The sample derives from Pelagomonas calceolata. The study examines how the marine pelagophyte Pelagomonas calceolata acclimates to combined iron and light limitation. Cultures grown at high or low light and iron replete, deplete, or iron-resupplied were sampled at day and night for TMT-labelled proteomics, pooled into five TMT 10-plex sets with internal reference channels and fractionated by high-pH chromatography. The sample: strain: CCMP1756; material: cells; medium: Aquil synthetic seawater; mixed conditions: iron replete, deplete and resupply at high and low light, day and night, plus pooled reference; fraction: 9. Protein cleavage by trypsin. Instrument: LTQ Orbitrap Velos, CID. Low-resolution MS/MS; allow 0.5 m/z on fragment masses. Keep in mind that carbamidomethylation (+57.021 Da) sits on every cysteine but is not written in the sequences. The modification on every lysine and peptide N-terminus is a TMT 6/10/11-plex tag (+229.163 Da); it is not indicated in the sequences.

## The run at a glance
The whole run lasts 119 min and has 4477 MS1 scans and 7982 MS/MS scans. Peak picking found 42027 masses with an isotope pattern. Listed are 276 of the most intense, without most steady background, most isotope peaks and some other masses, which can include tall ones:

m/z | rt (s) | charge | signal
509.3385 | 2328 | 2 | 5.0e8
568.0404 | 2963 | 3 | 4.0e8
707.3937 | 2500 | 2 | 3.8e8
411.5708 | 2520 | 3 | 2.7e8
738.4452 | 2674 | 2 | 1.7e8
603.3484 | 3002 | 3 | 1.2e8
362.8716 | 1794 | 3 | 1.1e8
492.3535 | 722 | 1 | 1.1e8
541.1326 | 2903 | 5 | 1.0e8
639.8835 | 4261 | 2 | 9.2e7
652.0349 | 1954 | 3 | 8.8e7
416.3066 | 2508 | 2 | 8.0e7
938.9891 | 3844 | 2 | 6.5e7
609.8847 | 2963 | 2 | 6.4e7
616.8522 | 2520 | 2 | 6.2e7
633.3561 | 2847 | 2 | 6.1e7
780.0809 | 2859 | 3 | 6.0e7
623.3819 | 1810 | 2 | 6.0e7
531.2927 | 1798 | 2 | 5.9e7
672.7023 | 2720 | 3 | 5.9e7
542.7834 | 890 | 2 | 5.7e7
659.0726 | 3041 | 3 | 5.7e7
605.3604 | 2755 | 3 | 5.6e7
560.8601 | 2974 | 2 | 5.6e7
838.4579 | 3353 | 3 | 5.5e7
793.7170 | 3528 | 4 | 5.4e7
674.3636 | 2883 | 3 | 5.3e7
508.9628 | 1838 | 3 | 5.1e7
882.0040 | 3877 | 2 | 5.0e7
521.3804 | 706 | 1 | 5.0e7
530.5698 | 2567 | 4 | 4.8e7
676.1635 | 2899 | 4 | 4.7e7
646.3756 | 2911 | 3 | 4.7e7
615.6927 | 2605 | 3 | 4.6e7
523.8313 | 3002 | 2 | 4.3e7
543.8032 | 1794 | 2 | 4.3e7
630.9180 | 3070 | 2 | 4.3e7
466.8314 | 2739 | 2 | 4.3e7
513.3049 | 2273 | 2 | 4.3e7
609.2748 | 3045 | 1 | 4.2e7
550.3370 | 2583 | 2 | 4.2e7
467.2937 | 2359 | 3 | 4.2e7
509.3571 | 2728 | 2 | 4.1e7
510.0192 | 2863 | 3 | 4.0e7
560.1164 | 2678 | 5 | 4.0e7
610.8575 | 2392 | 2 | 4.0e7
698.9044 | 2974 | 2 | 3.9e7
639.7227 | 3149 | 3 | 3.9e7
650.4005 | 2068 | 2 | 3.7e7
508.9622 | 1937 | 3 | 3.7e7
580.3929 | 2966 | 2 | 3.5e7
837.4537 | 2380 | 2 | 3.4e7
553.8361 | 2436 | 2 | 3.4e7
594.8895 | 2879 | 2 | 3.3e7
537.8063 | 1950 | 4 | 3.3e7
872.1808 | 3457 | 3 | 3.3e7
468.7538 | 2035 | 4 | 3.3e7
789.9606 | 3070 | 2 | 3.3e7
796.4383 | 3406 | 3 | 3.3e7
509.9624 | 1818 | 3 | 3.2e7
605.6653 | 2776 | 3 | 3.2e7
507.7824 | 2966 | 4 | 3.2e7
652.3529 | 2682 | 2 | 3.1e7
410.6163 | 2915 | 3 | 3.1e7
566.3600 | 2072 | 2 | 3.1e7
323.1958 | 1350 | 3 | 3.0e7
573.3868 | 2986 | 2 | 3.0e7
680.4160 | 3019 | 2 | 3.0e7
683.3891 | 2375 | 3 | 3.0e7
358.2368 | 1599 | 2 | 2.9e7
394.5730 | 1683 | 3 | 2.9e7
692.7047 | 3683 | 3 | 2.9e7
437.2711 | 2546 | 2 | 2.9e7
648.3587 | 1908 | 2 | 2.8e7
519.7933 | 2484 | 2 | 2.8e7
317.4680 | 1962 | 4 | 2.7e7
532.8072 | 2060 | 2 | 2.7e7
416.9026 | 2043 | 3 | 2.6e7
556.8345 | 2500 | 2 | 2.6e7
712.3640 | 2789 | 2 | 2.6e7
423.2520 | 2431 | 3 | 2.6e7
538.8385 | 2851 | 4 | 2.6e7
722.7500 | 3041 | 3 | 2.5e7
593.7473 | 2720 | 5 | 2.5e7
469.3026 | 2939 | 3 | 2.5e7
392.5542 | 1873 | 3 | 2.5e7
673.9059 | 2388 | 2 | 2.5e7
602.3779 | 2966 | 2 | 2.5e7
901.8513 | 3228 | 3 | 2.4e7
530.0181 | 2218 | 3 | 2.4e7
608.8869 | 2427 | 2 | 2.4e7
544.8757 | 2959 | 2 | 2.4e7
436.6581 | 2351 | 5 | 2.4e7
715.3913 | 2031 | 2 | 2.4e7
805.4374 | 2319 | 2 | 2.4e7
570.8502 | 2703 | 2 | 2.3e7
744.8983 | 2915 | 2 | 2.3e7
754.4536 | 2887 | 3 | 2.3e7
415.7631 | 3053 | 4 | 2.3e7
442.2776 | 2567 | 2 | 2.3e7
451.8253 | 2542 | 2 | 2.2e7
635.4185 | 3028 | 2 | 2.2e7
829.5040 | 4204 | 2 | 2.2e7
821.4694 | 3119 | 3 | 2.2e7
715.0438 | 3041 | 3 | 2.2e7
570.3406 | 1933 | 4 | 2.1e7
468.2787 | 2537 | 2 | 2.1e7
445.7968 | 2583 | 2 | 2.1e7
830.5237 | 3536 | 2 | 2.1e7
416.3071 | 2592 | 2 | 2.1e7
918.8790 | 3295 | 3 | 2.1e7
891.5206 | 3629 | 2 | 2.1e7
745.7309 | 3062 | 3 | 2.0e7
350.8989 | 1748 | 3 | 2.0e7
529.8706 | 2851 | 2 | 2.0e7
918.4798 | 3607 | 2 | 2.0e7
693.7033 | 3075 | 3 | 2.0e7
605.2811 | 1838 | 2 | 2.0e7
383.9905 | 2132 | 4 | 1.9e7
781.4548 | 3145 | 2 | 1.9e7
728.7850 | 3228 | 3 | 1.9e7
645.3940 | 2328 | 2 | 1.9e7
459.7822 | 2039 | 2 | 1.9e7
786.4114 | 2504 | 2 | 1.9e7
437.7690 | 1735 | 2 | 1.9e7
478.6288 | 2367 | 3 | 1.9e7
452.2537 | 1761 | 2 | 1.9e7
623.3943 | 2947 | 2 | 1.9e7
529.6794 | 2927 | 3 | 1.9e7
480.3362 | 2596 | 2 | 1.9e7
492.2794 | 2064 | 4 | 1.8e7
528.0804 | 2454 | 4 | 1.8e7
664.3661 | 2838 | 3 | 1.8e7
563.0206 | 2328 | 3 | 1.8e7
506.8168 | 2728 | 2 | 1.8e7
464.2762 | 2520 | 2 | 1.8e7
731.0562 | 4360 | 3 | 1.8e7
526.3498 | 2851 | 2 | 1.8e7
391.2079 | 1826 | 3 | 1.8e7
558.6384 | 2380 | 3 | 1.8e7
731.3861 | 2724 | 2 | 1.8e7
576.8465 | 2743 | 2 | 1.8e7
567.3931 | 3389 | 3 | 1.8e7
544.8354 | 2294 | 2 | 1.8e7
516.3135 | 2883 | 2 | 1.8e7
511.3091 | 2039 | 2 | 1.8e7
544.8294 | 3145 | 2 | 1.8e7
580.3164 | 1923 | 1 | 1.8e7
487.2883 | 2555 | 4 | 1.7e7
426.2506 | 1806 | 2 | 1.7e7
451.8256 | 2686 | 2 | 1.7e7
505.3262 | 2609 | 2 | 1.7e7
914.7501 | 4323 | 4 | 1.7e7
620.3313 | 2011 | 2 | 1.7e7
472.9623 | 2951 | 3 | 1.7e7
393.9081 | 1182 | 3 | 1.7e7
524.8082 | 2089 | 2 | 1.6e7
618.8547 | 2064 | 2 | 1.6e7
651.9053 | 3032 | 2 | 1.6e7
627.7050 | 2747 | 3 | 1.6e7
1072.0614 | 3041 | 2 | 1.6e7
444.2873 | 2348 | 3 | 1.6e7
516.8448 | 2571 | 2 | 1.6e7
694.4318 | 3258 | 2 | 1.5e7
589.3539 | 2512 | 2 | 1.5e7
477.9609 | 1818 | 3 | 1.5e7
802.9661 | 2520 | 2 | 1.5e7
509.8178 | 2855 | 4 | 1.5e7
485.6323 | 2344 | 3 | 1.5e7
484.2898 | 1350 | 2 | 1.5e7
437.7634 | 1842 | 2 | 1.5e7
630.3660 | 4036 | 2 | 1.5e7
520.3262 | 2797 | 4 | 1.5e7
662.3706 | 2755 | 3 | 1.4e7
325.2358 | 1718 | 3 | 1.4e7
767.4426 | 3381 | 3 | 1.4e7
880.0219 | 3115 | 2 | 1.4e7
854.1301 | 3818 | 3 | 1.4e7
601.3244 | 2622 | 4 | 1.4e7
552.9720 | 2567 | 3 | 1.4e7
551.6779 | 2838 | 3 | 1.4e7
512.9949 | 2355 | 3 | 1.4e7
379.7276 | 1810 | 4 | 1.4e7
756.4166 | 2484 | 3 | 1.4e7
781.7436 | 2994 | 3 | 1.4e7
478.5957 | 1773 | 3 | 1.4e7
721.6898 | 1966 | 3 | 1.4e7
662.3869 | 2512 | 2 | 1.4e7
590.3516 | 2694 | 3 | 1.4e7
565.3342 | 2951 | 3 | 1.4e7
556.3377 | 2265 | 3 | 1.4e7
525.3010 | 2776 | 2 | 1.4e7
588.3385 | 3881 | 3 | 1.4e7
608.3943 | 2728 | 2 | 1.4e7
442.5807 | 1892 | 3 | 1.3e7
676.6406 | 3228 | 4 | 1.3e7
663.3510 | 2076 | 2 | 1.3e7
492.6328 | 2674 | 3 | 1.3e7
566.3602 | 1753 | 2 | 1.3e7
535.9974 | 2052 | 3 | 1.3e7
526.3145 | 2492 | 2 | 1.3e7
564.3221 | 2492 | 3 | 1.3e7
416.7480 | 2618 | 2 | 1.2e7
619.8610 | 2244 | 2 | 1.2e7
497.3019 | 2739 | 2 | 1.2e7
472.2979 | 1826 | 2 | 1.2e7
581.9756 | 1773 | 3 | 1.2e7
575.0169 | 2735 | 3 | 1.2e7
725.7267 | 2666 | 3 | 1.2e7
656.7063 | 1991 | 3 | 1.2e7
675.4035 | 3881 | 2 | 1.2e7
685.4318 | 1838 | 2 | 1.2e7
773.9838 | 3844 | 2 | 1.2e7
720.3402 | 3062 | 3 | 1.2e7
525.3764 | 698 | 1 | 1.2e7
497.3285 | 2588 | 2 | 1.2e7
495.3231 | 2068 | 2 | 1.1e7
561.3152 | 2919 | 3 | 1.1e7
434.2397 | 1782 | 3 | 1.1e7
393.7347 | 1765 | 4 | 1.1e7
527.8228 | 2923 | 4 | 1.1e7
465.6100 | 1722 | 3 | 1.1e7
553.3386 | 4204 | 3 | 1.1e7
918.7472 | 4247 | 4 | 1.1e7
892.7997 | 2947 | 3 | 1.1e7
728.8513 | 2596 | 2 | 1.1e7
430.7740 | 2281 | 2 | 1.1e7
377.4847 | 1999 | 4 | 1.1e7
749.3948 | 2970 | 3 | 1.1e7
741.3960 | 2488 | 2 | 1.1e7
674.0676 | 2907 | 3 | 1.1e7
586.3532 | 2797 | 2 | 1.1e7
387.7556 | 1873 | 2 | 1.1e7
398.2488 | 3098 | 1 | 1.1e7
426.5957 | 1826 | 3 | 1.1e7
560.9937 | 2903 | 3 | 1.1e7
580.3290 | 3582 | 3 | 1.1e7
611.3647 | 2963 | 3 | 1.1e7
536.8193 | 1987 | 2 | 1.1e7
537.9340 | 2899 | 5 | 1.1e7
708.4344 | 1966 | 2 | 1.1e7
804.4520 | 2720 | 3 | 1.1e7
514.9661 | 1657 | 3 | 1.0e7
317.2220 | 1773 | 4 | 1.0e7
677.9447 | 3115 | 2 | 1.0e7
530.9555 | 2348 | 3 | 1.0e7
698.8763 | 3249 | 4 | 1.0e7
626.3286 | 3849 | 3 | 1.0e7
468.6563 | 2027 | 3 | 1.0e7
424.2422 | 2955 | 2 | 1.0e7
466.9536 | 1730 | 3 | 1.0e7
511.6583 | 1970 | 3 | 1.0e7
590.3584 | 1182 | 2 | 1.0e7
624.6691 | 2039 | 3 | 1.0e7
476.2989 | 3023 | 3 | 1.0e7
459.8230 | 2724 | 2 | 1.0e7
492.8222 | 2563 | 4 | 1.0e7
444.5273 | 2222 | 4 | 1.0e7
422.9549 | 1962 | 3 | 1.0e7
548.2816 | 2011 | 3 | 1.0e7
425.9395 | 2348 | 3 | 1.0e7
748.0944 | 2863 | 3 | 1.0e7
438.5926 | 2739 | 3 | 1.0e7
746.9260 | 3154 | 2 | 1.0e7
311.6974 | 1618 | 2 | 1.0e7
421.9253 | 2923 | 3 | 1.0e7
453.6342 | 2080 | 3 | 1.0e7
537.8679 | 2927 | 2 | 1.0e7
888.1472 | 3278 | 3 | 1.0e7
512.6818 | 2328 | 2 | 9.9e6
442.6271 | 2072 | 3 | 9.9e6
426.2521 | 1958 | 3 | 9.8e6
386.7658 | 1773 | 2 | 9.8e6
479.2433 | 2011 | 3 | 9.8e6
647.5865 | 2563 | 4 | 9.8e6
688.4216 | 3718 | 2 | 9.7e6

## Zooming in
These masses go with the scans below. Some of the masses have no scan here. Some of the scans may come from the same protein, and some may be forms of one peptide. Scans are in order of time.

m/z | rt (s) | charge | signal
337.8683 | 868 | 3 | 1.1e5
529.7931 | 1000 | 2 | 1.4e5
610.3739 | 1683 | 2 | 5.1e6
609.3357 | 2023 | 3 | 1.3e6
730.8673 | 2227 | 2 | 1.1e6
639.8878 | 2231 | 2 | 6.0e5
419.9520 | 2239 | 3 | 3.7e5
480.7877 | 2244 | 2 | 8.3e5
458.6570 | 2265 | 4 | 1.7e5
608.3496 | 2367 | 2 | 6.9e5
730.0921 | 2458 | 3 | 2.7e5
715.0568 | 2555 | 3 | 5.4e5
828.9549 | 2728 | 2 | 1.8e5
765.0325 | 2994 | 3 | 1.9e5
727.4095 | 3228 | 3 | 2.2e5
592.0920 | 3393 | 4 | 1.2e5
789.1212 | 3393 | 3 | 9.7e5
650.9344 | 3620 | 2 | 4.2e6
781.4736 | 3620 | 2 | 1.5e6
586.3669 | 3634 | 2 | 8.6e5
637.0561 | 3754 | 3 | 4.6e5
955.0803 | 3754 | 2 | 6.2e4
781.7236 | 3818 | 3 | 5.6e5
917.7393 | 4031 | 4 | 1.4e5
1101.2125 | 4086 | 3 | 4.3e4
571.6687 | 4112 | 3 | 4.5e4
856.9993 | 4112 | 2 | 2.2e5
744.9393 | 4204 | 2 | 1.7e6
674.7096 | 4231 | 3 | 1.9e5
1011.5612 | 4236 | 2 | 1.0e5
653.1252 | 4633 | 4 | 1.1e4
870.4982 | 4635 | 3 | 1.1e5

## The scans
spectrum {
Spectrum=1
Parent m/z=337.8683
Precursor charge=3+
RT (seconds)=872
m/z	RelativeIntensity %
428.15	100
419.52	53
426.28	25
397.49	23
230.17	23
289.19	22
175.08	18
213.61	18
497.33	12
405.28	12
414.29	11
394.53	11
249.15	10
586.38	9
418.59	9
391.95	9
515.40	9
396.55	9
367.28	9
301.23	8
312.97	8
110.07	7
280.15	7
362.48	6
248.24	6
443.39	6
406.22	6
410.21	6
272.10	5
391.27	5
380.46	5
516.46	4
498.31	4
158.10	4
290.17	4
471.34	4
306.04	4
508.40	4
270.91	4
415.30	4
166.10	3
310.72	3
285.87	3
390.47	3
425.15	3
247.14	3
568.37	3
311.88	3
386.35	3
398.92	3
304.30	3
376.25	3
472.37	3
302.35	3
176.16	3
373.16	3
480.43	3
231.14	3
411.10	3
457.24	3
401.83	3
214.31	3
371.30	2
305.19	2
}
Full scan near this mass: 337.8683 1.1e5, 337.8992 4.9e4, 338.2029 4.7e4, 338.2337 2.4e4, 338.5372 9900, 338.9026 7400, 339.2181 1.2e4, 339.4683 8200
Peak assignments: y1+ 175.08; y2+ 289.19; y3+ 426.28; y3++ 213.61; y4++ 249.15; b1+ 301.23; b2+ 414.29; b3+ 515.40; b4+ 586.38; b6++ 419.52; a2+ 386.35; y4+ or b3-H2O+ 497.33; Imm-H 110.07; b2+ M+1 415.30
Call: ALTAHNR
ID confidence: 0.99
Protein: Heat shock protein 70 (PECAL_3P04340, A0A8J2SDB1)

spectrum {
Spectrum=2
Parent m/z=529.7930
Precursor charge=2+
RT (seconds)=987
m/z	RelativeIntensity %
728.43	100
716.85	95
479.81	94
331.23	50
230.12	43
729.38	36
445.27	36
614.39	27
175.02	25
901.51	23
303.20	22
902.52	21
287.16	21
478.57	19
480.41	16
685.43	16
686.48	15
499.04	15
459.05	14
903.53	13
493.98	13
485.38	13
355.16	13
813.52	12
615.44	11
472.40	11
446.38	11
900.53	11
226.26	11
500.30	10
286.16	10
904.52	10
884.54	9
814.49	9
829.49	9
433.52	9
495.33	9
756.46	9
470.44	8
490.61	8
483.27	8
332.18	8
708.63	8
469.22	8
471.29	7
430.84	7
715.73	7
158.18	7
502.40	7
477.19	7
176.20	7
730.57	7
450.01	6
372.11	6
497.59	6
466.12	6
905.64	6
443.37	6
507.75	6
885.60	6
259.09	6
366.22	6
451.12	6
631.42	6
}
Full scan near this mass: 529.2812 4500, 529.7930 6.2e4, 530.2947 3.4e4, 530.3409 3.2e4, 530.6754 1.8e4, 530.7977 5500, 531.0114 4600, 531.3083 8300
Peak assignments: y3+ 303.20; y5+ 445.27; y7+ 631.42; y8+ 728.43; b1+ 331.23; b3+ 485.38; b4+ 614.39; b5+ 685.43; b6+ 756.46; b7+ 813.52; b8+ 884.54; y1-NH3+ 158.18; y3-NH3+ 286.16; y5+ M+1 446.38; b4+ M+1 615.44; y8+ M+1 729.38; b8+ M+1 885.60
Call: TPGEAAGAR
ID confidence: 0.99
Protein: Myosin motor domain-containing protein (PCAL00307_LOCUS1750, A0A7S4E394)

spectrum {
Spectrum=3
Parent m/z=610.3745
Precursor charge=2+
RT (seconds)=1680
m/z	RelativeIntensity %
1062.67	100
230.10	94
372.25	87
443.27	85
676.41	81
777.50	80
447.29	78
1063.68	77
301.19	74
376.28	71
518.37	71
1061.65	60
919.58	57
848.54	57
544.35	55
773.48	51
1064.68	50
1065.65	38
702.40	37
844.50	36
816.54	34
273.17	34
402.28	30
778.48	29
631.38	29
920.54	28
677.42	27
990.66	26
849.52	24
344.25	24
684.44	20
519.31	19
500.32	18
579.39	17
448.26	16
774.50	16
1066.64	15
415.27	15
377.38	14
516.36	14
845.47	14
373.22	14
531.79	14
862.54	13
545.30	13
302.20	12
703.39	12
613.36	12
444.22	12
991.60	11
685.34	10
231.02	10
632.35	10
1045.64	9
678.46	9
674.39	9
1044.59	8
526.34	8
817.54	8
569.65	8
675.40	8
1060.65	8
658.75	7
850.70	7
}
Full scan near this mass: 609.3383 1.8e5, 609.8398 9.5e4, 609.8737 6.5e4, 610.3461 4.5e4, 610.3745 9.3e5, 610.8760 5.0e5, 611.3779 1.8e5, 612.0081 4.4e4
Peak assignments: y1+ 376.28; y2+ 447.29; y3+ 518.37; y5+ 676.41; y6+ 777.50; y7+ 848.54; y8+ 919.58; b1+ 301.19; b2+ 372.25; b3+ 443.27; b4+ 544.35; b5+ 631.38; b6+ 702.40; b7+ 773.48; b8+ 844.50; y3-H2O+ 500.32; b4-H2O+ 526.34; b5-H2O+ 613.36; b6-H2O+ 684.44; a1+ 273.17; a2+ 344.25; a3+ 415.27; a4+ 516.36; a6+ 674.39; b2+ M+1 373.22; y1+ M+1 377.38; b3+ M+1 444.22; y2+ M+1 448.26; y3+ M+1 519.31; b4+ M+1 545.30; b5+ M+1 632.35; y5+ M+1 677.42; b6-H2O+ M+1 685.34; b6+ M+1 703.39; b7+ M+1 774.50; y6+ M+1 778.48; b8+ M+1 845.47; y7+ M+1 849.52; y8+ M+1 920.54
Call: AAATSAAAK
ID confidence: 0.99
Protein: ATP synthase subunit b (PCAL00307_LOCUS4230, A0A7S3ZNE8)

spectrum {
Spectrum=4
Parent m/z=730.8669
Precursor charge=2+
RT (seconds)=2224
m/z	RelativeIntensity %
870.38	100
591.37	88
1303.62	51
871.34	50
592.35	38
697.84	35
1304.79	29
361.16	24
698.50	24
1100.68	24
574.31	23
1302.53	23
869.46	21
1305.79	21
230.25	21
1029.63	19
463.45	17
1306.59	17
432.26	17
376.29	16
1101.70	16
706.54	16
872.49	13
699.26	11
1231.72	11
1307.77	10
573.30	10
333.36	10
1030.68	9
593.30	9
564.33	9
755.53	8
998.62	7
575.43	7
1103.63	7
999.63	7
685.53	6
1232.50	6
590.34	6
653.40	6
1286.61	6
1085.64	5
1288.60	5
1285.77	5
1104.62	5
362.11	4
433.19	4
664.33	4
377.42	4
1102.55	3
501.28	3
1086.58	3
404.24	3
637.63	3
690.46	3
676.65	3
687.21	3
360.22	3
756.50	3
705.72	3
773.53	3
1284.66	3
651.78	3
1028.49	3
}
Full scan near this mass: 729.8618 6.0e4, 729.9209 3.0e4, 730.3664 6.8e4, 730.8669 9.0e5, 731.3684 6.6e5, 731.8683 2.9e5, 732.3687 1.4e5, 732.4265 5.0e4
Peak assignments: y1+ 376.29; y2+ 463.45; y3+ 591.37; y4+ 706.54; y5+ 869.46; y6+ 1029.63; y7+ 1100.68; b1+ 361.16; b2+ 432.26; b4+ 755.53; b5+ 870.38; b6+ 998.62; b7+ 1085.64; y3-H2O+ 573.30; a1+ 333.36; a2+ 404.24; a3+ 564.33; b3-H2O+ or y3-NH3+ 574.31; b1+ M+1 362.11; y1+ M+1 377.42; b2+ M+1 433.19; b4+ M+1 756.50; b5+ M+1 871.34; y6+ M+1 1030.68; b7+ M+1 1086.58; y7+ M+1 1101.70
Call: MACYDQSK
ID confidence: 0.99
Protein: Mitochondrial carrier protein (PCAL00307_LOCUS3813, A0A7S4E449)

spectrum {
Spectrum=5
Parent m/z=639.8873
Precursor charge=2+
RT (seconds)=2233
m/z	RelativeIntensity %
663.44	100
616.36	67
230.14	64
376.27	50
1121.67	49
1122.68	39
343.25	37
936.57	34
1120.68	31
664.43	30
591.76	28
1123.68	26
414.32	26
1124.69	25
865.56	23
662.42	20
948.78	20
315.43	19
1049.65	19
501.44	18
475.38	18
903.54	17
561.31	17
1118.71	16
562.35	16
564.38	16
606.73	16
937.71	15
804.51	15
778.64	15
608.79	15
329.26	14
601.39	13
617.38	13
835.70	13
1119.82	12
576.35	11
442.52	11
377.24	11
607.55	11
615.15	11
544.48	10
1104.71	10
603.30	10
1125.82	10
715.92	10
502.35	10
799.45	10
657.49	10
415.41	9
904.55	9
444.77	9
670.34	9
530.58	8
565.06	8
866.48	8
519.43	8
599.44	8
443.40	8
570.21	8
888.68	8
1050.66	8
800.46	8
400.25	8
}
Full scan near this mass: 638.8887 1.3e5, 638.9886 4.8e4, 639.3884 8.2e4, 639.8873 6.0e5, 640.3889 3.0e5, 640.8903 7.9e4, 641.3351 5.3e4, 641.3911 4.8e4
Peak assignments: y1+ 376.27; y2+ 475.38; y3+ 576.35; y4+ 663.44; y6+ 865.56; y7+ 936.57; b1+ 343.25; b2+ 414.32; b3+ 501.44; b4+ 616.36; b6+ 804.51; b7+ 903.54; b4-NH3+ 599.44; y1+ M+1 377.24; b2+ M+1 415.41; b4+ M+1 617.38; y4+ M+1 664.43; y6+ M+1 866.48; b7+ M+1 904.55; y7+ M+1 937.71
Call: LASDSTVK
ID confidence: 0.99
Protein: Heat shock protein 70 (PECAL_3P04340, A0A8J2SDB1)

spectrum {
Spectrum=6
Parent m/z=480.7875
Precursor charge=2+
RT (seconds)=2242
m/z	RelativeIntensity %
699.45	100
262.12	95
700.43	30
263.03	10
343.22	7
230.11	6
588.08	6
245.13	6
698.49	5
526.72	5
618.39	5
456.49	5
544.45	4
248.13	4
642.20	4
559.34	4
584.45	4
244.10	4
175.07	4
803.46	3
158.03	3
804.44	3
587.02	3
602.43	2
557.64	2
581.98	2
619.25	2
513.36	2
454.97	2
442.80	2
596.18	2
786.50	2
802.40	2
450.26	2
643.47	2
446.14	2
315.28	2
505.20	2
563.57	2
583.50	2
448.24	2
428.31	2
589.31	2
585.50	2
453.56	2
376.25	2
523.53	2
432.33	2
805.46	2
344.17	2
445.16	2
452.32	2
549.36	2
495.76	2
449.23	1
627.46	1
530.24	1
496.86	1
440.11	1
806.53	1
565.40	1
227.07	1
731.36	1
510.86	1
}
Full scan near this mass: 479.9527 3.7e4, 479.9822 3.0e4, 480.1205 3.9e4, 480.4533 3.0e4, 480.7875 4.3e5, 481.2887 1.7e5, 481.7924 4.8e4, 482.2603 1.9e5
Peak assignments: y1+ 175.07; y2+ 262.12; y6+ 618.39; b1+ 343.22; b2+ 456.49; b3+ 513.36; b4+ 584.45; b5+ 699.45; y1-NH3+ 158.03; y2-NH3+ 245.13; b4+ M+1 585.50; y6+ M+1 619.25; b5+ M+1 700.43
Call: LIGADSR
ID confidence: 0.99
Protein: cysteine desulfurase (PECAL_3P00670, A0A8J2X1B6)

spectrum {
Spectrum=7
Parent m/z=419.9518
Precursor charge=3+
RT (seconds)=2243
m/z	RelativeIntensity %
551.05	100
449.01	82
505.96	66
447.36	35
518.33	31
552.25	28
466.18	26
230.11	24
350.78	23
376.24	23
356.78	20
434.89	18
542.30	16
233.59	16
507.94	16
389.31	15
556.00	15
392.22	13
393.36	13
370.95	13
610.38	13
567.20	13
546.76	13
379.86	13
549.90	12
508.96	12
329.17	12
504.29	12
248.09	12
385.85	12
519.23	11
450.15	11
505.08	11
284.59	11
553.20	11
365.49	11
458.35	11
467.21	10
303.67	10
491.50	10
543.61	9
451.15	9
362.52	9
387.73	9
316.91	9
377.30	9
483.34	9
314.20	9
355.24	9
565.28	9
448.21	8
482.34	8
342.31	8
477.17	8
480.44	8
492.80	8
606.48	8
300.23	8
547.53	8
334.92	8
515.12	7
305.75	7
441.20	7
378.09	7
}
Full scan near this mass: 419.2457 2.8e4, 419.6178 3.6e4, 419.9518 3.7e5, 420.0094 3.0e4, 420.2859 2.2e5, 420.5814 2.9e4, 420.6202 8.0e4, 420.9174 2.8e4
Peak assignments: y1+ 376.24; y2+ 447.36; y3+ 518.33; b4++ 370.95; y2+ M+1 448.21; y3+ M+1 519.23
Call: RLQLAAK
ID confidence: 0.80
Protein: non-specific serine/threonine protein kinase (PCAL00307_LOCUS10972, A0A7S4E7Z7), if the peptide is right

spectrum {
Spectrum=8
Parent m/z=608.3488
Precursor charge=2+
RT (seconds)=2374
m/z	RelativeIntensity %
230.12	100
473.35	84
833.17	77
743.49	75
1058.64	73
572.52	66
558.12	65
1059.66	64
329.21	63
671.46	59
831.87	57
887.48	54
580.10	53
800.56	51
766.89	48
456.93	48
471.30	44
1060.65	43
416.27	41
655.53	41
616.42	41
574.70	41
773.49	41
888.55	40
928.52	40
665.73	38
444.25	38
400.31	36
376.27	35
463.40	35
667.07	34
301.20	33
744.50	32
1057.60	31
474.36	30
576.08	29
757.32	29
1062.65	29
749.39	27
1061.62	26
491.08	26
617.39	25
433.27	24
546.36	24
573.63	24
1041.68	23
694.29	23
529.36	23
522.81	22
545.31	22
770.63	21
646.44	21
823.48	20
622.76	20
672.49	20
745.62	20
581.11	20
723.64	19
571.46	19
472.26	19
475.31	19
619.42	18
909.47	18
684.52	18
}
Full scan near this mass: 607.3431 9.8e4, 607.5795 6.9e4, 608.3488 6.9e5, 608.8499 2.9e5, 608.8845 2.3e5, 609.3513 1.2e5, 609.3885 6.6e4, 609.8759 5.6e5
Peak assignments: y3+ 416.27; y4+ 545.31; y5+ 616.42; y8+ 887.48; y8++ 444.25; b1+ 329.21; b2+ 400.31; b3+ 471.30; b5+ 671.46; b6+ 800.56; b7+ 928.52; b8+ 1041.68; a1+ 301.20; b3+ M+1 472.26; b5+ M+1 672.49
Call: VAAEAEQLR
ID confidence: 0.99
Protein: Myosin motor domain-containing protein (PCAL00307_LOCUS1750, A0A7S4E394)

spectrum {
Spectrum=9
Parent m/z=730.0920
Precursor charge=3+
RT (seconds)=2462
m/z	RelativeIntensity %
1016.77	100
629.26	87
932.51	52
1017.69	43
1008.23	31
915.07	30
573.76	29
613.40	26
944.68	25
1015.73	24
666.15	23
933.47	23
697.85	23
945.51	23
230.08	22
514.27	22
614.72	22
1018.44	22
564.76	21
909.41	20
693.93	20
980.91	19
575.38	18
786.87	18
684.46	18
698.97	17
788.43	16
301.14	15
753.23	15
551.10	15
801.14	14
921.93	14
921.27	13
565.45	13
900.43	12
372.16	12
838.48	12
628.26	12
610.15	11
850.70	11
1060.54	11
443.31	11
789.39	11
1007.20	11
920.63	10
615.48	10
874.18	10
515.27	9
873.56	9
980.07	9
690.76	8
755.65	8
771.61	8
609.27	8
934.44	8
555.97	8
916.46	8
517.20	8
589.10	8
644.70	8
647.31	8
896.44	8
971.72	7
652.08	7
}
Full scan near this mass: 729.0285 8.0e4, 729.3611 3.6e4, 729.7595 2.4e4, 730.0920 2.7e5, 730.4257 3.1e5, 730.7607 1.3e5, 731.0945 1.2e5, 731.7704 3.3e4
Peak assignments: y8+ 932.51; y9+ 1060.54; y11++ 753.23; y12++ 788.43; y14++ 873.56; y15++ 909.41; y16++ 944.68; b1+ 301.14; b2+ 372.16; b3+ 443.31; b4+ 514.27; b5+ 613.40; b6+ 684.46; b7+ 771.61; b8++ 564.76; b9++ 629.26; b12++ 786.87; b13++ 850.70; b4+ M+1 515.27; y8+ M+1 933.47
Call: AAAAVASKQPAFQQVSR
ID confidence: 0.99
Protein: Uncharacterized protein (PCAL00307_LOCUS12323, A0A7S4E8V5)

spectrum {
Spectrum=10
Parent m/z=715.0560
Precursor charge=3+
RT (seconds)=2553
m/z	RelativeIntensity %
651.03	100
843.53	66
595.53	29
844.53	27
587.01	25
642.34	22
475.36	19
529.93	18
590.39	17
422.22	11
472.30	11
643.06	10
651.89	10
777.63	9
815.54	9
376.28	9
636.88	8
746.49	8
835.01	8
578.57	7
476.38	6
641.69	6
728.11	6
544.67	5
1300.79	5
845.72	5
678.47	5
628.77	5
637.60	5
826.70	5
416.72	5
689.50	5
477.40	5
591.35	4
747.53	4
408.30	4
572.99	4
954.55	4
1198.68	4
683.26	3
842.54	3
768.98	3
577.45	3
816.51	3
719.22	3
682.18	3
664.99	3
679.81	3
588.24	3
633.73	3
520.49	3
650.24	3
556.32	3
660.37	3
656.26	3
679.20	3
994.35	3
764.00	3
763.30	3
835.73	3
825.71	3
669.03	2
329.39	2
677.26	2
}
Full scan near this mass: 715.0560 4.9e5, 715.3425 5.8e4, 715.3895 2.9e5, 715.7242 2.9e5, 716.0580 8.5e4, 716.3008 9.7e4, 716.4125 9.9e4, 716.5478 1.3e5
Peak assignments: y1+ 376.28; y2+ 475.36; y3+ 590.39; y4+ 689.50; y5+ 746.49; y6+ 843.53; y6++ 422.22; y10++ 664.99; b1+ 329.39; b3+ 577.45; b4+ 678.47; b5+ 815.54; b5++ 408.30; b6++ 472.30; b7++ 529.93; b8++ 587.01; b9+ 1300.79; b9++ 651.03; b11++ 728.11; b12++ 777.63; y7-NH3+ 954.55; b4-H2O+ 660.37; y3+ M+1 591.35; y5+ M+1 747.53; b5+ M+1 816.51; y6+ M+1 844.53
Call: VFTTHQDNQPGVDVK
ID confidence: 0.99
Protein: Heat shock protein 70 (PECAL_3P04340, A0A8J2SDB1)

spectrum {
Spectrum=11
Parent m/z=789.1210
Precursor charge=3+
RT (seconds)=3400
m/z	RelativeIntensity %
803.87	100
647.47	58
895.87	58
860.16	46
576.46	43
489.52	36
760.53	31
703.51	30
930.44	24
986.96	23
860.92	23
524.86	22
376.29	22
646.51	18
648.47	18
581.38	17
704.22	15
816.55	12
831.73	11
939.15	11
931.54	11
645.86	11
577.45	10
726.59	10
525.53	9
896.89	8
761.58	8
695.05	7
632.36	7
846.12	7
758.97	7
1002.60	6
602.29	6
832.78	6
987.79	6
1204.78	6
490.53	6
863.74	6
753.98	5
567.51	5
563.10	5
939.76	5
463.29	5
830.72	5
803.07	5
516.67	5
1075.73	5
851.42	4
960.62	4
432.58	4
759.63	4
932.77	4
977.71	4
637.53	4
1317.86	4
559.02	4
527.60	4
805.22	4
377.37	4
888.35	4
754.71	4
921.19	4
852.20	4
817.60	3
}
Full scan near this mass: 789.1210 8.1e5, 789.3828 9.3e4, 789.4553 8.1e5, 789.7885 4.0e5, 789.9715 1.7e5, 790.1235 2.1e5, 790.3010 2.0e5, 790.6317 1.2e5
Peak assignments: y1+ 376.29; y3+ 576.46; y4+ 647.47; y5+ 760.53; y6+ 831.73; y8+ 1075.73; y9+ 1204.78; y10+ 1317.86; b5+ 726.59; b7+ 977.71; b8++ 524.86; b9++ 581.38; b10++ 645.86; b11++ 703.51; b13++ 803.87; b14++ 860.16; b15++ 895.87; b16++ 939.15; b12-H2O++ 758.97; y2+ or b7++ 489.52; y1+ M+1 377.37; y3+ M+1 577.45; y4+ M+1 648.47; y5+ M+1 761.58; y6+ M+1 832.78
Call: AIIAQHNALEDEAIASIK
ID confidence: 0.99
Protein: ATP synthase subunit b (PCAL00307_LOCUS4230, A0A7S3ZNE8)

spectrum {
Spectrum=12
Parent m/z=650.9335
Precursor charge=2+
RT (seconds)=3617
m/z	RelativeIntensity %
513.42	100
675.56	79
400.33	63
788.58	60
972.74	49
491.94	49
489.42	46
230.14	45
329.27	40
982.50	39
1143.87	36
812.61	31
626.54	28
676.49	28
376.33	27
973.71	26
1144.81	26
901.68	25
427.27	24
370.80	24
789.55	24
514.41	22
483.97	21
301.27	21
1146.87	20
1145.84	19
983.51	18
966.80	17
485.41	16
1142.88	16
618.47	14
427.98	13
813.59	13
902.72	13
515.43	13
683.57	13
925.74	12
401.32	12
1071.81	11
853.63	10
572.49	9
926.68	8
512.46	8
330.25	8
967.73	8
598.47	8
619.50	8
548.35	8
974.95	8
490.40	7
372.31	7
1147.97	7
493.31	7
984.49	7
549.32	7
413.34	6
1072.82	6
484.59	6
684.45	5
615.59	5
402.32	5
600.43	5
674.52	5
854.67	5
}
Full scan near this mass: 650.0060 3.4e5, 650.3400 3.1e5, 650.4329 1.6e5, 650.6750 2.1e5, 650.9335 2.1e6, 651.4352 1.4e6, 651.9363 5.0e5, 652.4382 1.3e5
Peak assignments: y1+ 376.33; y2+ 489.42; y3+ 618.47; y4+ 675.56; y5+ 788.58; y6+ 901.68; y7+ 972.74; b1+ 329.27; b2+ 400.33; b3+ 513.42; b4+ 626.54; b5+ 683.57; b6+ 812.61; b7+ 925.74; y3-H2O+ 600.43; a1+ 301.27; a2+ 372.31; a3+ 485.41; a4+ 598.47; b2+ M+1 401.32; y2+ M+1 490.40; b3+ M+1 514.41; y4+ M+1 676.49; b5+ M+1 684.45; y5+ M+1 789.55; b6+ M+1 813.59; y6+ M+1 902.72; b7+ M+1 926.68; y7+ M+1 973.71
Call: VALLGELK
ID confidence: 0.99
Protein: ATP synthase subunit b (PCAL00307_LOCUS4230, A0A7S3ZNE8)

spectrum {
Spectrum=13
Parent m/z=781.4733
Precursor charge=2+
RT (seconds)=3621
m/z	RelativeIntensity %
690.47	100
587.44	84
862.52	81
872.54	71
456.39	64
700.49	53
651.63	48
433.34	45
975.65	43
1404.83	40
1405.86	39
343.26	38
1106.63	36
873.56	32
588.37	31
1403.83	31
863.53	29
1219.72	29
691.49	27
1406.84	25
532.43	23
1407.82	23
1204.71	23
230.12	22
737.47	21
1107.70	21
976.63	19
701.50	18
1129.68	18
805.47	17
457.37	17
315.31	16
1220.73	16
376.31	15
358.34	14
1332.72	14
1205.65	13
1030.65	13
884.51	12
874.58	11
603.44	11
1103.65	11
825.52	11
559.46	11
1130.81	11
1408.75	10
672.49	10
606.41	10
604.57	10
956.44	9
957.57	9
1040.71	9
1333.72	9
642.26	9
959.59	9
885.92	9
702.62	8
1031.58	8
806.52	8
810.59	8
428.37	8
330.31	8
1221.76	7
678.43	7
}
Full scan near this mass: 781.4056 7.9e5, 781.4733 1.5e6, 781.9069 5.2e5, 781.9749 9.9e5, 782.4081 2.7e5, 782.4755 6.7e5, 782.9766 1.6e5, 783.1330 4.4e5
Peak assignments: y1+ 376.31; y2+ 433.34; y3+ 532.43; y4+ 603.44; y5+ 690.47; y6+ 805.47; y7+ 862.52; y8+ 975.65; y9+ 1106.63; y10+ 1219.72; b1+ 343.26; b2+ 456.39; b3+ 587.44; b4+ 700.49; b6+ 872.54; b7+ 959.59; b8+ 1030.65; b9+ 1129.68; y1-H2O+ 358.34; a1+ 315.31; a2+ 428.37; a3+ 559.46; a4+ or y5-H2O+ 672.49; b2+ M+1 457.37; b3+ M+1 588.37; y5+ M+1 691.49; b4+ M+1 701.50; y6+ M+1 806.52; y7+ M+1 863.53; b6+ M+1 873.56; y8+ M+1 976.63; b8+ M+1 1031.58; y9+ M+1 1107.70; b9+ M+1 1130.81; y10+ M+1 1220.73
Call: LLMIGDSAVGK
ID confidence: 0.99
Protein: Ras-related protein Rab-1 (PCAL00307_LOCUS5375, A0A7S3ZPN2)

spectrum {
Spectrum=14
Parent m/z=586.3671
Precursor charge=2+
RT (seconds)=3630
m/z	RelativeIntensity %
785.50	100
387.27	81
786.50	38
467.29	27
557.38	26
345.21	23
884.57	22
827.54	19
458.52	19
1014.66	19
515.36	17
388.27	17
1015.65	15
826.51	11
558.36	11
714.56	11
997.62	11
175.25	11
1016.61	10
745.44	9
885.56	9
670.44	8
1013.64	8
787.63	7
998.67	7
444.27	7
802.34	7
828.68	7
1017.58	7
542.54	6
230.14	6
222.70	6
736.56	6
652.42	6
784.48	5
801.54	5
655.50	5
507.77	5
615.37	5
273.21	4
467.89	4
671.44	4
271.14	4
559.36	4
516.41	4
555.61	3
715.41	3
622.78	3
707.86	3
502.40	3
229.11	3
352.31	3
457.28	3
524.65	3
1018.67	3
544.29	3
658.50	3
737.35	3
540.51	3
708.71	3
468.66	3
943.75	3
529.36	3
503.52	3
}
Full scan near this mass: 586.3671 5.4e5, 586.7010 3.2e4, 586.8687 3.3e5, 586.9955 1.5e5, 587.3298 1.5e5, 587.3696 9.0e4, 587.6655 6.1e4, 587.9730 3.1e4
Peak assignments: y1+ 175.25; y3+ 387.27; y4+ 502.40; y5+ 615.37; y6+ 714.56; y7+ 827.54; b1+ 345.21; b3+ 557.38; b4+ 670.44; b5+ 785.50; b6+ 884.57; b7+ 997.62; y2-NH3+ 271.14; b4-H2O+ 652.42; a3+ 529.36; y3+ M+1 388.27; b3+ M+1 558.36; b4+ M+1 671.44; y6+ M+1 715.41; b5+ M+1 786.50; y7+ M+1 828.68; b6+ M+1 885.56; b7+ M+1 998.67
Call: DLVLDVIR
ID confidence: 0.99
Protein: Sulfatase-modifying factor enzyme domain-containing protein (PECAL_1P08690, A0A8J2S4D9)

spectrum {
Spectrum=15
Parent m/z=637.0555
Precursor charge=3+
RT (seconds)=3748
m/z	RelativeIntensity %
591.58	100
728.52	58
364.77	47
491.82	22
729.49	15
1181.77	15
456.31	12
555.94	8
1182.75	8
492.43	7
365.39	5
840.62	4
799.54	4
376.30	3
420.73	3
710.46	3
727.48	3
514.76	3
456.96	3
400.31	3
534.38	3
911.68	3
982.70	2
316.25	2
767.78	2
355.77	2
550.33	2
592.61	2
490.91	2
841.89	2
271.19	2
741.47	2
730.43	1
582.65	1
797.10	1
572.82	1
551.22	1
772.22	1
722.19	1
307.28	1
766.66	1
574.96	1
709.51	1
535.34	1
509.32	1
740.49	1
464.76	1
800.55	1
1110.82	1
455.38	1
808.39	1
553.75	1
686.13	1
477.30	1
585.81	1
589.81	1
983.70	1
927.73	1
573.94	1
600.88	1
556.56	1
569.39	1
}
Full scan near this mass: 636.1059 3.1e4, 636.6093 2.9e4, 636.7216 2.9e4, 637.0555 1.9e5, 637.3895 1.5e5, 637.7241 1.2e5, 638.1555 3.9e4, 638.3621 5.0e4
Peak assignments: y1+ 376.30; y3+ 534.38; y4++ 316.25; y5+ 728.52; y5++ 364.77; y6+ 799.54; b2+ 400.31; b6+ 840.62; b7+ 911.68; b7++ 456.31; b8+ 982.70; b8++ 491.82; b9++ 555.94; b10+ 1181.77; b10++ 591.58; b14++ 767.78; y5-H2O+ 710.46; y3+ M+1 535.34; y5+ M+1 729.49; y6+ M+1 800.55; b8+ M+1 983.70; b10+ M+1 1182.75
Call: GLLDIVAAQAPPGTK
ID confidence: 0.99
Protein: Uncharacterized protein (PECAL_1P28580, A0A8J2WTA4)

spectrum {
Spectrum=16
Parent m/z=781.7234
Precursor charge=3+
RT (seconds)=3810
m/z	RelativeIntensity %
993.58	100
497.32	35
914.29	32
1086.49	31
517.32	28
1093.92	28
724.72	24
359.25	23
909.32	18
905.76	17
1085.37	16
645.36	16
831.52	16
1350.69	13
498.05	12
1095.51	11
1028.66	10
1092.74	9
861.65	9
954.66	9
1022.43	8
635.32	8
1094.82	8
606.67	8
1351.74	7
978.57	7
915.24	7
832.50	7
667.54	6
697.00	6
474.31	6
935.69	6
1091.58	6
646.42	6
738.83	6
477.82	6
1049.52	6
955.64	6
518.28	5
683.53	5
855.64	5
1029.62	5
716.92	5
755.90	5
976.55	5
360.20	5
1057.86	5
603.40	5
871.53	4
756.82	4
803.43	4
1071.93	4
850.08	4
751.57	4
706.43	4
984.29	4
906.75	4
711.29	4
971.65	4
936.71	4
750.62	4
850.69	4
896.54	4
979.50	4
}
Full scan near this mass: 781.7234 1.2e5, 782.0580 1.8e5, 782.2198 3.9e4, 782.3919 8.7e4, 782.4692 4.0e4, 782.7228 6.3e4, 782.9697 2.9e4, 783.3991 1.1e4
Peak assignments: y3+ 359.25; y4+ 474.31; y5+ 603.40; y8+ 993.58; y8++ 497.32; y12++ 683.53; y14++ 850.08; y15++ 914.29; y16++ 971.65; y17++ 1022.43; b3+ 517.32; b4+ 645.36; b5+ 831.52; b6+ 978.57; b7+ 1049.52; b10+ 1350.69; b14++ 935.69; b16++ 1028.66; b17++ 1085.37; y8-NH3+ 976.55; y9-NH3+ 1091.58; a5+ 803.43; y3+ M+1 360.20; b3+ M+1 518.28; b4+ M+1 646.42; b5+ M+1 832.50; b6+ M+1 979.50; b10+ M+1 1351.74
Call: ATDQWFASVDSFREDALR
ID confidence: 0.99
Protein: isoleucine--tRNA ligase (PECAL_4P10830, A0A8J2SU92)

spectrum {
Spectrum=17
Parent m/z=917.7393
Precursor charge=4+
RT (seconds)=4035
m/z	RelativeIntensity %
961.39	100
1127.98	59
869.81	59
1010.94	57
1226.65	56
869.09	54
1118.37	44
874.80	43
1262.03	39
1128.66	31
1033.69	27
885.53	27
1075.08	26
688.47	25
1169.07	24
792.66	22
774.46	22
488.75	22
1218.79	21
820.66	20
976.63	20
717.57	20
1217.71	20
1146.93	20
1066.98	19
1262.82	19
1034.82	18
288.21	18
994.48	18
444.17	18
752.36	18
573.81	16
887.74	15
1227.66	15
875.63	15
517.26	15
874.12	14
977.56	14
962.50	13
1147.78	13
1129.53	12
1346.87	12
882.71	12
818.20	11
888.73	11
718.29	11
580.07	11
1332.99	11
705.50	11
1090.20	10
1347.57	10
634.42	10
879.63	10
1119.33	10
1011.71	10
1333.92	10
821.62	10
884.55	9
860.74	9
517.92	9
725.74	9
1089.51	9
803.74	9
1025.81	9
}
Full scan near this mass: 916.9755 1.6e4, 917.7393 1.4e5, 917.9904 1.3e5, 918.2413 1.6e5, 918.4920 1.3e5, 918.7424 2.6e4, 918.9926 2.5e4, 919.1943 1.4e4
Peak assignments: y2+ 288.21; y6+ 688.47; y13++ 820.66; y14++ 869.09; y16++ 961.39; y17++ 1010.94; y19++ 1118.37; y20++ 1169.07; y21+++ 818.20; y22++ 1262.03; y24++ 1346.87; b4+ 634.42; b5+ 705.50; b6+ 792.66; b8+ 976.63; b9+ 1033.69; b10+ 1146.93; b11+ 1217.71; b12+ 1332.99; b16++ 874.80; b26+++ 994.48; b30+++ 1127.98; b6-H2O+ 774.46; b10-H2O+ 1128.66; b8+ M+1 977.56; b9+ M+1 1034.82; b10-H2O+ M+1 1129.53; b10+ M+1 1147.78; b12+ M+1 1333.92
Call: AAFDASLAGLADTSQVIAPHGKDVADAVDDLR
ID confidence: 0.99
Protein: isoleucine--tRNA ligase (PECAL_4P10830, A0A8J2SU92)

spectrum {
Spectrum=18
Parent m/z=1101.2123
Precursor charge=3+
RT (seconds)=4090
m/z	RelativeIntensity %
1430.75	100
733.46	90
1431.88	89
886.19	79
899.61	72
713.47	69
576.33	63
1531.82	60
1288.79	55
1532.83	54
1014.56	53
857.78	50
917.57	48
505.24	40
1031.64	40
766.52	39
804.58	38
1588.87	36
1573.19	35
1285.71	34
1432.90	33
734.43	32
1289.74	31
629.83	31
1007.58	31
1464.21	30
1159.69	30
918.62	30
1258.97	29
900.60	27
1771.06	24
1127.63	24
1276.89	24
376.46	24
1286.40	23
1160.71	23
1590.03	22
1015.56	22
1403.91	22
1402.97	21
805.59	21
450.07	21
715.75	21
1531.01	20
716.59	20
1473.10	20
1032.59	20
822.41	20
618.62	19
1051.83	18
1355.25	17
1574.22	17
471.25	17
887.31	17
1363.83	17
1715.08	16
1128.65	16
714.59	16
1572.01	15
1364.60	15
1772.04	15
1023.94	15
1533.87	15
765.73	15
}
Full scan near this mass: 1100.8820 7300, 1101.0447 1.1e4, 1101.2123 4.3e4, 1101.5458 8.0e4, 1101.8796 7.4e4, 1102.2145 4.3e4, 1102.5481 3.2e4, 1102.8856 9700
Peak assignments: y1+ 376.46; y2+ 505.24; y3+ 576.33; y4+ 713.47; y5+ 899.61; y6+ 1014.56; y7+ 1127.63; y8++ 629.83; y10+ 1430.75; y11++ 765.73; y13++ 857.78; y14+ 1771.06; y14++ 886.19; y16++ 1007.58; y24++ 1473.10; b2+ 471.25; b4+ 733.46; b5+ 804.58; b6+ 917.57; b7+ 1031.64; b8+ 1159.69; b9+ 1288.79; b11+ 1531.82; b12+ 1588.87; b22++ 1363.83; b21-H2O++ 1286.40; y4+ M+1 714.59; b4+ M+1 734.43; b5+ M+1 805.59; b6+ M+1 918.62; y6+ M+1 1015.56; b7+ M+1 1032.59; y7+ M+1 1128.65; b8+ M+1 1160.71; b9+ M+1 1289.74; y10+ M+1 1431.88; b11+ M+1 1532.83; b12+ M+1 1590.03; y14+ M+1 1772.04
Call: QIFDALNQENEGPSVGDMLDWHAEK
ID confidence: 0.99
Protein: CBS domain-containing protein (PECAL_2P30710, A0A8J2X0Z9)

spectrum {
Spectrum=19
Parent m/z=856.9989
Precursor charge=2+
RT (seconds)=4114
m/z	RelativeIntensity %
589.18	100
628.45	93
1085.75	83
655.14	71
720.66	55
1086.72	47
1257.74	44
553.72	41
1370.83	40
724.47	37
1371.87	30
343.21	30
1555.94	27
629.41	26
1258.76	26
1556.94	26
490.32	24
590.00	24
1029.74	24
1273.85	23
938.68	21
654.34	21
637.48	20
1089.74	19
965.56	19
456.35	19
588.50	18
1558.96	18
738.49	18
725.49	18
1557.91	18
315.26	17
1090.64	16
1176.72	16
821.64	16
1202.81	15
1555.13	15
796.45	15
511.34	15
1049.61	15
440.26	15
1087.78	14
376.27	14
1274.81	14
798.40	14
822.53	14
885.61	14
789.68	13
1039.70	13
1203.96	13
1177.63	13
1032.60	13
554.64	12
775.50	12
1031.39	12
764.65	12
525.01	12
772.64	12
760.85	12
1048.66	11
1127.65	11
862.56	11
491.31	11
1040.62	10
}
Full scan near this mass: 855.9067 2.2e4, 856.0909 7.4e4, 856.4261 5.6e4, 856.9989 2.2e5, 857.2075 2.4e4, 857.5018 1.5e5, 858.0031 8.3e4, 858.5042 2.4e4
Peak assignments: y4+ 440.26; y5+ 511.34; y8+ 738.49; y10+ 938.68; y11+ 1085.75; y13+ 1257.74; y14+ 1370.83; b2+ 456.35; b4+ 628.45; b5+ 775.50; b6+ 862.56; b8+ 1032.60; b9+ 1089.74; b10+ 1202.81; b11+ 1273.85; a1+ 315.26; y3+ or b1+ 343.21; b4+ M+1 629.41; y11+ M+1 1086.72; b9+ M+1 1090.64; b10+ M+1 1203.96; y13+ M+1 1258.76; b11+ M+1 1274.81; y14+ M+1 1371.87
Call: LLGDFSLGGIAPAPR
ID confidence: 0.99
Protein: Heat shock protein 70 (PECAL_3P04340, A0A8J2SDB1)

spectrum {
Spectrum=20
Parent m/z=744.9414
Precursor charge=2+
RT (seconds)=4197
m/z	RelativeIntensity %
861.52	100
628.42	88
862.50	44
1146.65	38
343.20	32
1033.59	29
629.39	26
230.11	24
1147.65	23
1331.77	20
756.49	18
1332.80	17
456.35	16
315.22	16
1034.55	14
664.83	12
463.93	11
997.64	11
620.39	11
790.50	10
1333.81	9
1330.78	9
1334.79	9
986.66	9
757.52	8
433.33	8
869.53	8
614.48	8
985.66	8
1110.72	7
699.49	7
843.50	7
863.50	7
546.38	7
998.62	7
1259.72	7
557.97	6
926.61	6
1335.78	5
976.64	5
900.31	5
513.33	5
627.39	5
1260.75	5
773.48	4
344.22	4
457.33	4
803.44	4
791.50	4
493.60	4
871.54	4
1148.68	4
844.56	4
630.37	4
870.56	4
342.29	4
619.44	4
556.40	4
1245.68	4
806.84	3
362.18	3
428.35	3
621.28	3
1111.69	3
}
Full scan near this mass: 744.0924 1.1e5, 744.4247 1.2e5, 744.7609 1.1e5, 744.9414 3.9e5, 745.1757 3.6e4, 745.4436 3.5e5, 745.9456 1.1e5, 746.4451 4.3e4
Peak assignments: y6+ 620.39; y8+ 790.50; y9+ 861.52; y10+ 976.64; y11+ 1033.59; y12+ 1146.65; b1+ 343.20; b2+ 456.35; b3+ 513.33; b4+ 628.42; b5+ 699.49; b6+ 756.49; b7+ 869.53; b8+ 926.61; b9+ 997.64; b10+ 1110.72; y3-NH3+ 362.18; y5-NH3+ 546.38; y8-NH3+ 773.48; y9-H2O+ 843.50; a1+ 315.22; a2+ 428.35; b2+ M+1 457.33; y6+ M+1 621.28; b4+ M+1 629.39; b6+ M+1 757.52; y8+ M+1 791.50; y9+ M+1 862.50; b7+ M+1 870.56; b9+ M+1 998.62; y11+ M+1 1034.55; b10+ M+1 1111.69; y12+ M+1 1147.65
Call: IIGDAGIGALFGR
ID confidence: 0.99
Protein: Uncharacterized protein (PECAL_5P18010, A0A8J2SPM4)

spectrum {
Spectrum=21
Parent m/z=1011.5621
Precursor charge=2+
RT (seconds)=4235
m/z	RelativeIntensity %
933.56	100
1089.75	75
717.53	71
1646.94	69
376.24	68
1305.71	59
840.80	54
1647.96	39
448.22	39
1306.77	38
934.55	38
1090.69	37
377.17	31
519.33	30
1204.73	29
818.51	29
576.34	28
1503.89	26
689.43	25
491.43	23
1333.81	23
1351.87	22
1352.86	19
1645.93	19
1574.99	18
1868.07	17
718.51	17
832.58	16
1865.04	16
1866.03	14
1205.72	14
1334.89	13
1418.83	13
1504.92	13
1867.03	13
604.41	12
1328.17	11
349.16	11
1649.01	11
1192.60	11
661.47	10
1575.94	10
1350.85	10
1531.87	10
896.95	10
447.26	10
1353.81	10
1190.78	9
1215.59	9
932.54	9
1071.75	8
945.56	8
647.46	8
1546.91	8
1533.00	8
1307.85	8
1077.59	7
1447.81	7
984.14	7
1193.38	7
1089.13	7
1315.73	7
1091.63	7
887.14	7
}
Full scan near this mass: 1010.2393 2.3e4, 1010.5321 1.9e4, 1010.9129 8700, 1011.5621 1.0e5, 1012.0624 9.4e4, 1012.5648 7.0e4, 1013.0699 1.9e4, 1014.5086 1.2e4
Peak assignments: y1+ 376.24; y3+ 604.41; y4+ 717.53; y5+ 832.58; y6+ 945.56; y8+ 1089.75; y9+ 1204.73; y10+ 1333.81; y12+ 1503.89; y13+ 1574.99; y14+ 1645.93; b2+ 448.22; b3+ 519.33; b4+ 576.34; b5+ 689.43; b6+ 818.51; b7+ 933.56; b9+ 1077.59; b10+ 1190.78; b11+ 1305.71; b12+ 1418.83; b13+ 1531.87; b14+ 1646.94; y8-H2O+ 1071.75; y10-H2O+ 1315.73; a1+ 349.16; a5+ 661.47; y2+ or a3+ 491.43; y4+ M+1 718.51; b7+ M+1 934.55; y8+ M+1 1090.69; y9+ M+1 1205.72; b11+ M+1 1306.77; y10+ M+1 1334.89; y12+ M+1 1504.92; b13+ M+1 1533.00; y13+ M+1 1575.94; b14+ M+1 1647.96
Call: FAAGLEDSGLDLLDK
ID confidence: 0.99
Protein: Cyclin-dependent kinase 2 homolog (PECAL_5P20300, A0A8J2SUU8)

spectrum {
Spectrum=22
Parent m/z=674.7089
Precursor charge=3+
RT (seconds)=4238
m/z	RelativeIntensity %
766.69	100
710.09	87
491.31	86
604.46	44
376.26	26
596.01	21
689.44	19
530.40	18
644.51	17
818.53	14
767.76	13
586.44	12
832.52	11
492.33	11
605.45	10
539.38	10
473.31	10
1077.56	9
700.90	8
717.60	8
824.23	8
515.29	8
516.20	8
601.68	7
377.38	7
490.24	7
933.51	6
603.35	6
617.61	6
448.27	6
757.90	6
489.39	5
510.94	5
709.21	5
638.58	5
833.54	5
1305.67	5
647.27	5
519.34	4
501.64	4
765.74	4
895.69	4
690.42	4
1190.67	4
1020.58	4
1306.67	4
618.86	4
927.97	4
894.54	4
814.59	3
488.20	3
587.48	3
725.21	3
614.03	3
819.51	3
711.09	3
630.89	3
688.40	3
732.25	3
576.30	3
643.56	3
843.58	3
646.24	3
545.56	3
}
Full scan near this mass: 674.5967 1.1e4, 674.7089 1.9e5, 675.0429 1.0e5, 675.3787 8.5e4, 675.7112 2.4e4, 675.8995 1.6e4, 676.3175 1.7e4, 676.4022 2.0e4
The same neutral mass as scan 21, at another charge and at about the same time. Shared peaks include scan 21's b7+, b9+, b10+, b11+, y1+, y3+, y4+ and y5+.
Peak assignments: y1+ 376.26; y2+ 491.31; y3+ 604.46; y4+ 717.60; y5+ 832.52; y8++ 545.56; b2+ 448.27; b3+ 519.34; b4+ 576.30; b5+ 689.44; b6+ 818.53; b7+ 933.51; b8+ 1020.58; b8++ 510.94; b9+ 1077.56; b9++ 539.38; b10+ 1190.67; b10++ 596.01; b11+ 1305.67; b12++ 710.09; b13++ 766.69; y3-H2O+ 586.44; b9-H2O++ 530.40; b11-H2O++ 644.51; b12-H2O++ 700.90; y2-H2O+ or y6++ 473.31; y2+ M+1 492.33; y3-H2O+ M+1 587.48; y3+ M+1 605.45; b5+ M+1 690.42; b6+ M+1 819.51; y5+ M+1 833.54; b11+ M+1 1306.67
Call: FAAGLEDSGLDLLDK
ID confidence: 0.99
Protein: Cyclin-dependent kinase 2 homolog (PECAL_5P20300, A0A8J2SUU8)

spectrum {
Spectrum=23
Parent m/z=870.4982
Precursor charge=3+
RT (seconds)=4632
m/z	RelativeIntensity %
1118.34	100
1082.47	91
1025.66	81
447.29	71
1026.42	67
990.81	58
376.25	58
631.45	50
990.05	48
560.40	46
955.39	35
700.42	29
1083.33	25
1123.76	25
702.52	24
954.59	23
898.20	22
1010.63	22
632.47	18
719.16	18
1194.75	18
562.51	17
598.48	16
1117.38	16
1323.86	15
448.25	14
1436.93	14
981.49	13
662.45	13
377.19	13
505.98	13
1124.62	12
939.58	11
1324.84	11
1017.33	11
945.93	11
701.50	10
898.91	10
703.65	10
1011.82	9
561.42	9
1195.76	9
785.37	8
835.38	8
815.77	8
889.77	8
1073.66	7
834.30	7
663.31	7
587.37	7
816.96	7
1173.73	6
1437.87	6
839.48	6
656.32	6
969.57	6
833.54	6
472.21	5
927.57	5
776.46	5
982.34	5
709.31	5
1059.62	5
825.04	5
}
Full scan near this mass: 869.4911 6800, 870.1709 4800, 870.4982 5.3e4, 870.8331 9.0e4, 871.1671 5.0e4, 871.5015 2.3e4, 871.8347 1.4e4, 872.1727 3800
Peak assignments: y1+ 376.25; y2+ 447.29; y3+ 560.40; y4+ 631.45; y5+ 702.52; y6+ 815.77; y8+ 1059.62; y9+ 1173.73; y17++ 955.39; b3+ 587.37; b4+ 700.42; b7+ 939.58; b8+ 1010.63; b8++ 505.98; b9+ 1123.76; b9++ 562.51; b10+ 1194.75; b11+ 1323.86; b11++ 662.45; b12+ 1436.93; b12++ 719.16; b14++ 833.54; b16++ 954.59; b17++ 990.05; b18++ 1025.66; b19++ 1082.47; y7-NH3+ 927.57; b15++ or y16-H2O++ 898.20; y20-H2O++ or b20++ 1117.38; y1+ M+1 377.19; y2+ M+1 448.25; y3+ M+1 561.42; y4+ M+1 632.47; b4+ M+1 701.50; y5+ M+1 703.65; b8+ M+1 1011.82; b9+ M+1 1124.62; b10+ M+1 1195.76; b11+ M+1 1324.84; b12+ M+1 1437.87
Call: EVELPAAALAELNDELAALAK
ID confidence: 0.99
Protein: ATP synthase subunit b (PCAL00307_LOCUS4230, A0A7S3ZNE8)

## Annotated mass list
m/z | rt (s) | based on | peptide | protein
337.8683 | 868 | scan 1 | ALTAHNR | Heat shock protein 70 (A0A8J2SDB1)
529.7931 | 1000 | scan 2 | TPGEAAGAR | Myosin motor domain-containing protein (A0A7S4E394)
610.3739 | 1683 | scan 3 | AAATSAAAK | ATP synthase subunit b (A0A7S3ZNE8)
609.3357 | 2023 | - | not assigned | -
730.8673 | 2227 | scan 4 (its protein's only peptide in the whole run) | MACYDQSK | Mitochondrial carrier protein (A0A7S4E449) (rests on one peptide)
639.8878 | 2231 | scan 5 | LASDSTVK | Heat shock protein 70 (A0A8J2SDB1)
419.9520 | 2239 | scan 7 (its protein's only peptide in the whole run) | RLQLAAK (uncertain) | non-specific serine/threonine protein kinase (A0A7S4E7Z7), if the peptide is right (rests on one peptide)
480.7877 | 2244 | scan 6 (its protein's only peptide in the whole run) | LIGADSR | cysteine desulfurase (A0A8J2X1B6) (rests on one peptide)
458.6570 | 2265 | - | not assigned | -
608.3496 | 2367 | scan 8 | VAAEAEQLR | Myosin motor domain-containing protein (A0A7S4E394)
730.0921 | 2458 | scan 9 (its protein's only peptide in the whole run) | AAAAVASKQPAFQQVSR | Uncharacterized protein (A0A7S4E8V5) (rests on one peptide)
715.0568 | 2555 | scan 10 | VFTTHQDNQPGVDVK | Heat shock protein 70 (A0A8J2SDB1)
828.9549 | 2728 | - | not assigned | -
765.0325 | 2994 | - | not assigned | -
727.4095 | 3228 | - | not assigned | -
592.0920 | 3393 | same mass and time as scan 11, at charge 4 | AIIAQHNALEDEAIASIK | ATP synthase subunit b (A0A7S3ZNE8)
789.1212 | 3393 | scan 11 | AIIAQHNALEDEAIASIK | ATP synthase subunit b (A0A7S3ZNE8)
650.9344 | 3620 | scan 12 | VALLGELK | ATP synthase subunit b (A0A7S3ZNE8)
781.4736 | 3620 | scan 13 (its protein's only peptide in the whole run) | LLMIGDSAVGK | Ras-related protein Rab-1 (A0A7S3ZPN2) (rests on one peptide)
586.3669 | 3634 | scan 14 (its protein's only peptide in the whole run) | DLVLDVIR | Sulfatase-modifying factor enzyme domain-containing protein (A0A8J2S4D9) (rests on one peptide)
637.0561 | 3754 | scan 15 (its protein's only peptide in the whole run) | GLLDIVAAQAPPGTK | Uncharacterized protein (A0A8J2WTA4) (rests on one peptide)
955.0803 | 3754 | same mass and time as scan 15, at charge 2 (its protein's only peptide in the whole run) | GLLDIVAAQAPPGTK | Uncharacterized protein (A0A8J2WTA4) (rests on one peptide)
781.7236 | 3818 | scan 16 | ATDQWFASVDSFREDALR | isoleucine--tRNA ligase (A0A8J2SU92)
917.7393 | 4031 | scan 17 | AAFDASLAGLADTSQVIAPHGKDVADAVDDLR | isoleucine--tRNA ligase (A0A8J2SU92)
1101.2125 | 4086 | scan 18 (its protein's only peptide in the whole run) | QIFDALNQENEGPSVGDMLDWHAEK | CBS domain-containing protein (A0A8J2X0Z9) (rests on one peptide)
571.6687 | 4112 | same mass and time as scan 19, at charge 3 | LLGDFSLGGIAPAPR | Heat shock protein 70 (A0A8J2SDB1)
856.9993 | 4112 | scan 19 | LLGDFSLGGIAPAPR | Heat shock protein 70 (A0A8J2SDB1)
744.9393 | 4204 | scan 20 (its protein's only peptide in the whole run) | IIGDAGIGALFGR | Uncharacterized protein (A0A8J2SPM4) (rests on one peptide)
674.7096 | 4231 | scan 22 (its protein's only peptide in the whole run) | FAAGLEDSGLDLLDK | Cyclin-dependent kinase 2 homolog (A0A8J2SUU8) (rests on one peptide)
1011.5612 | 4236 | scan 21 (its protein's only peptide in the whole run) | FAAGLEDSGLDLLDK | Cyclin-dependent kinase 2 homolog (A0A8J2SUU8) (rests on one peptide)
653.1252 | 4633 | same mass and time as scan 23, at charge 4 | EVELPAAALAELNDELAALAK | ATP synthase subunit b (A0A7S3ZNE8)
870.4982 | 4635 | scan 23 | EVELPAAALAELNDELAALAK | ATP synthase subunit b (A0A7S3ZNE8)

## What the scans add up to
- Scans 1, 5, 10 and 19: 4 peptides of Heat shock protein 70 (PECAL_3P04340, A0A8J2SDB1). These scans cover residues 105-112, 486-500 and 507-528 of its 691 residues.
- Scans 2 and 8: 2 peptides of Myosin motor domain-containing protein (PCAL00307_LOCUS1750, A0A7S4E394). These scans cover residues 384-392 and 1062-1070 of its 1495 residues.
- Scans 3, 11, 12 and 23: 4 peptides of ATP synthase subunit b (PCAL00307_LOCUS4230, A0A7S3ZNE8). These scans cover residues 96-113, 123-130, 230-238 and 242-262 of its 279 residues.
- Scans 16 and 17: 2 peptides of isoleucine--tRNA ligase (PECAL_4P10830, A0A8J2SU92). These scans cover residues 466-483 and 928-959 of its 1038 residues.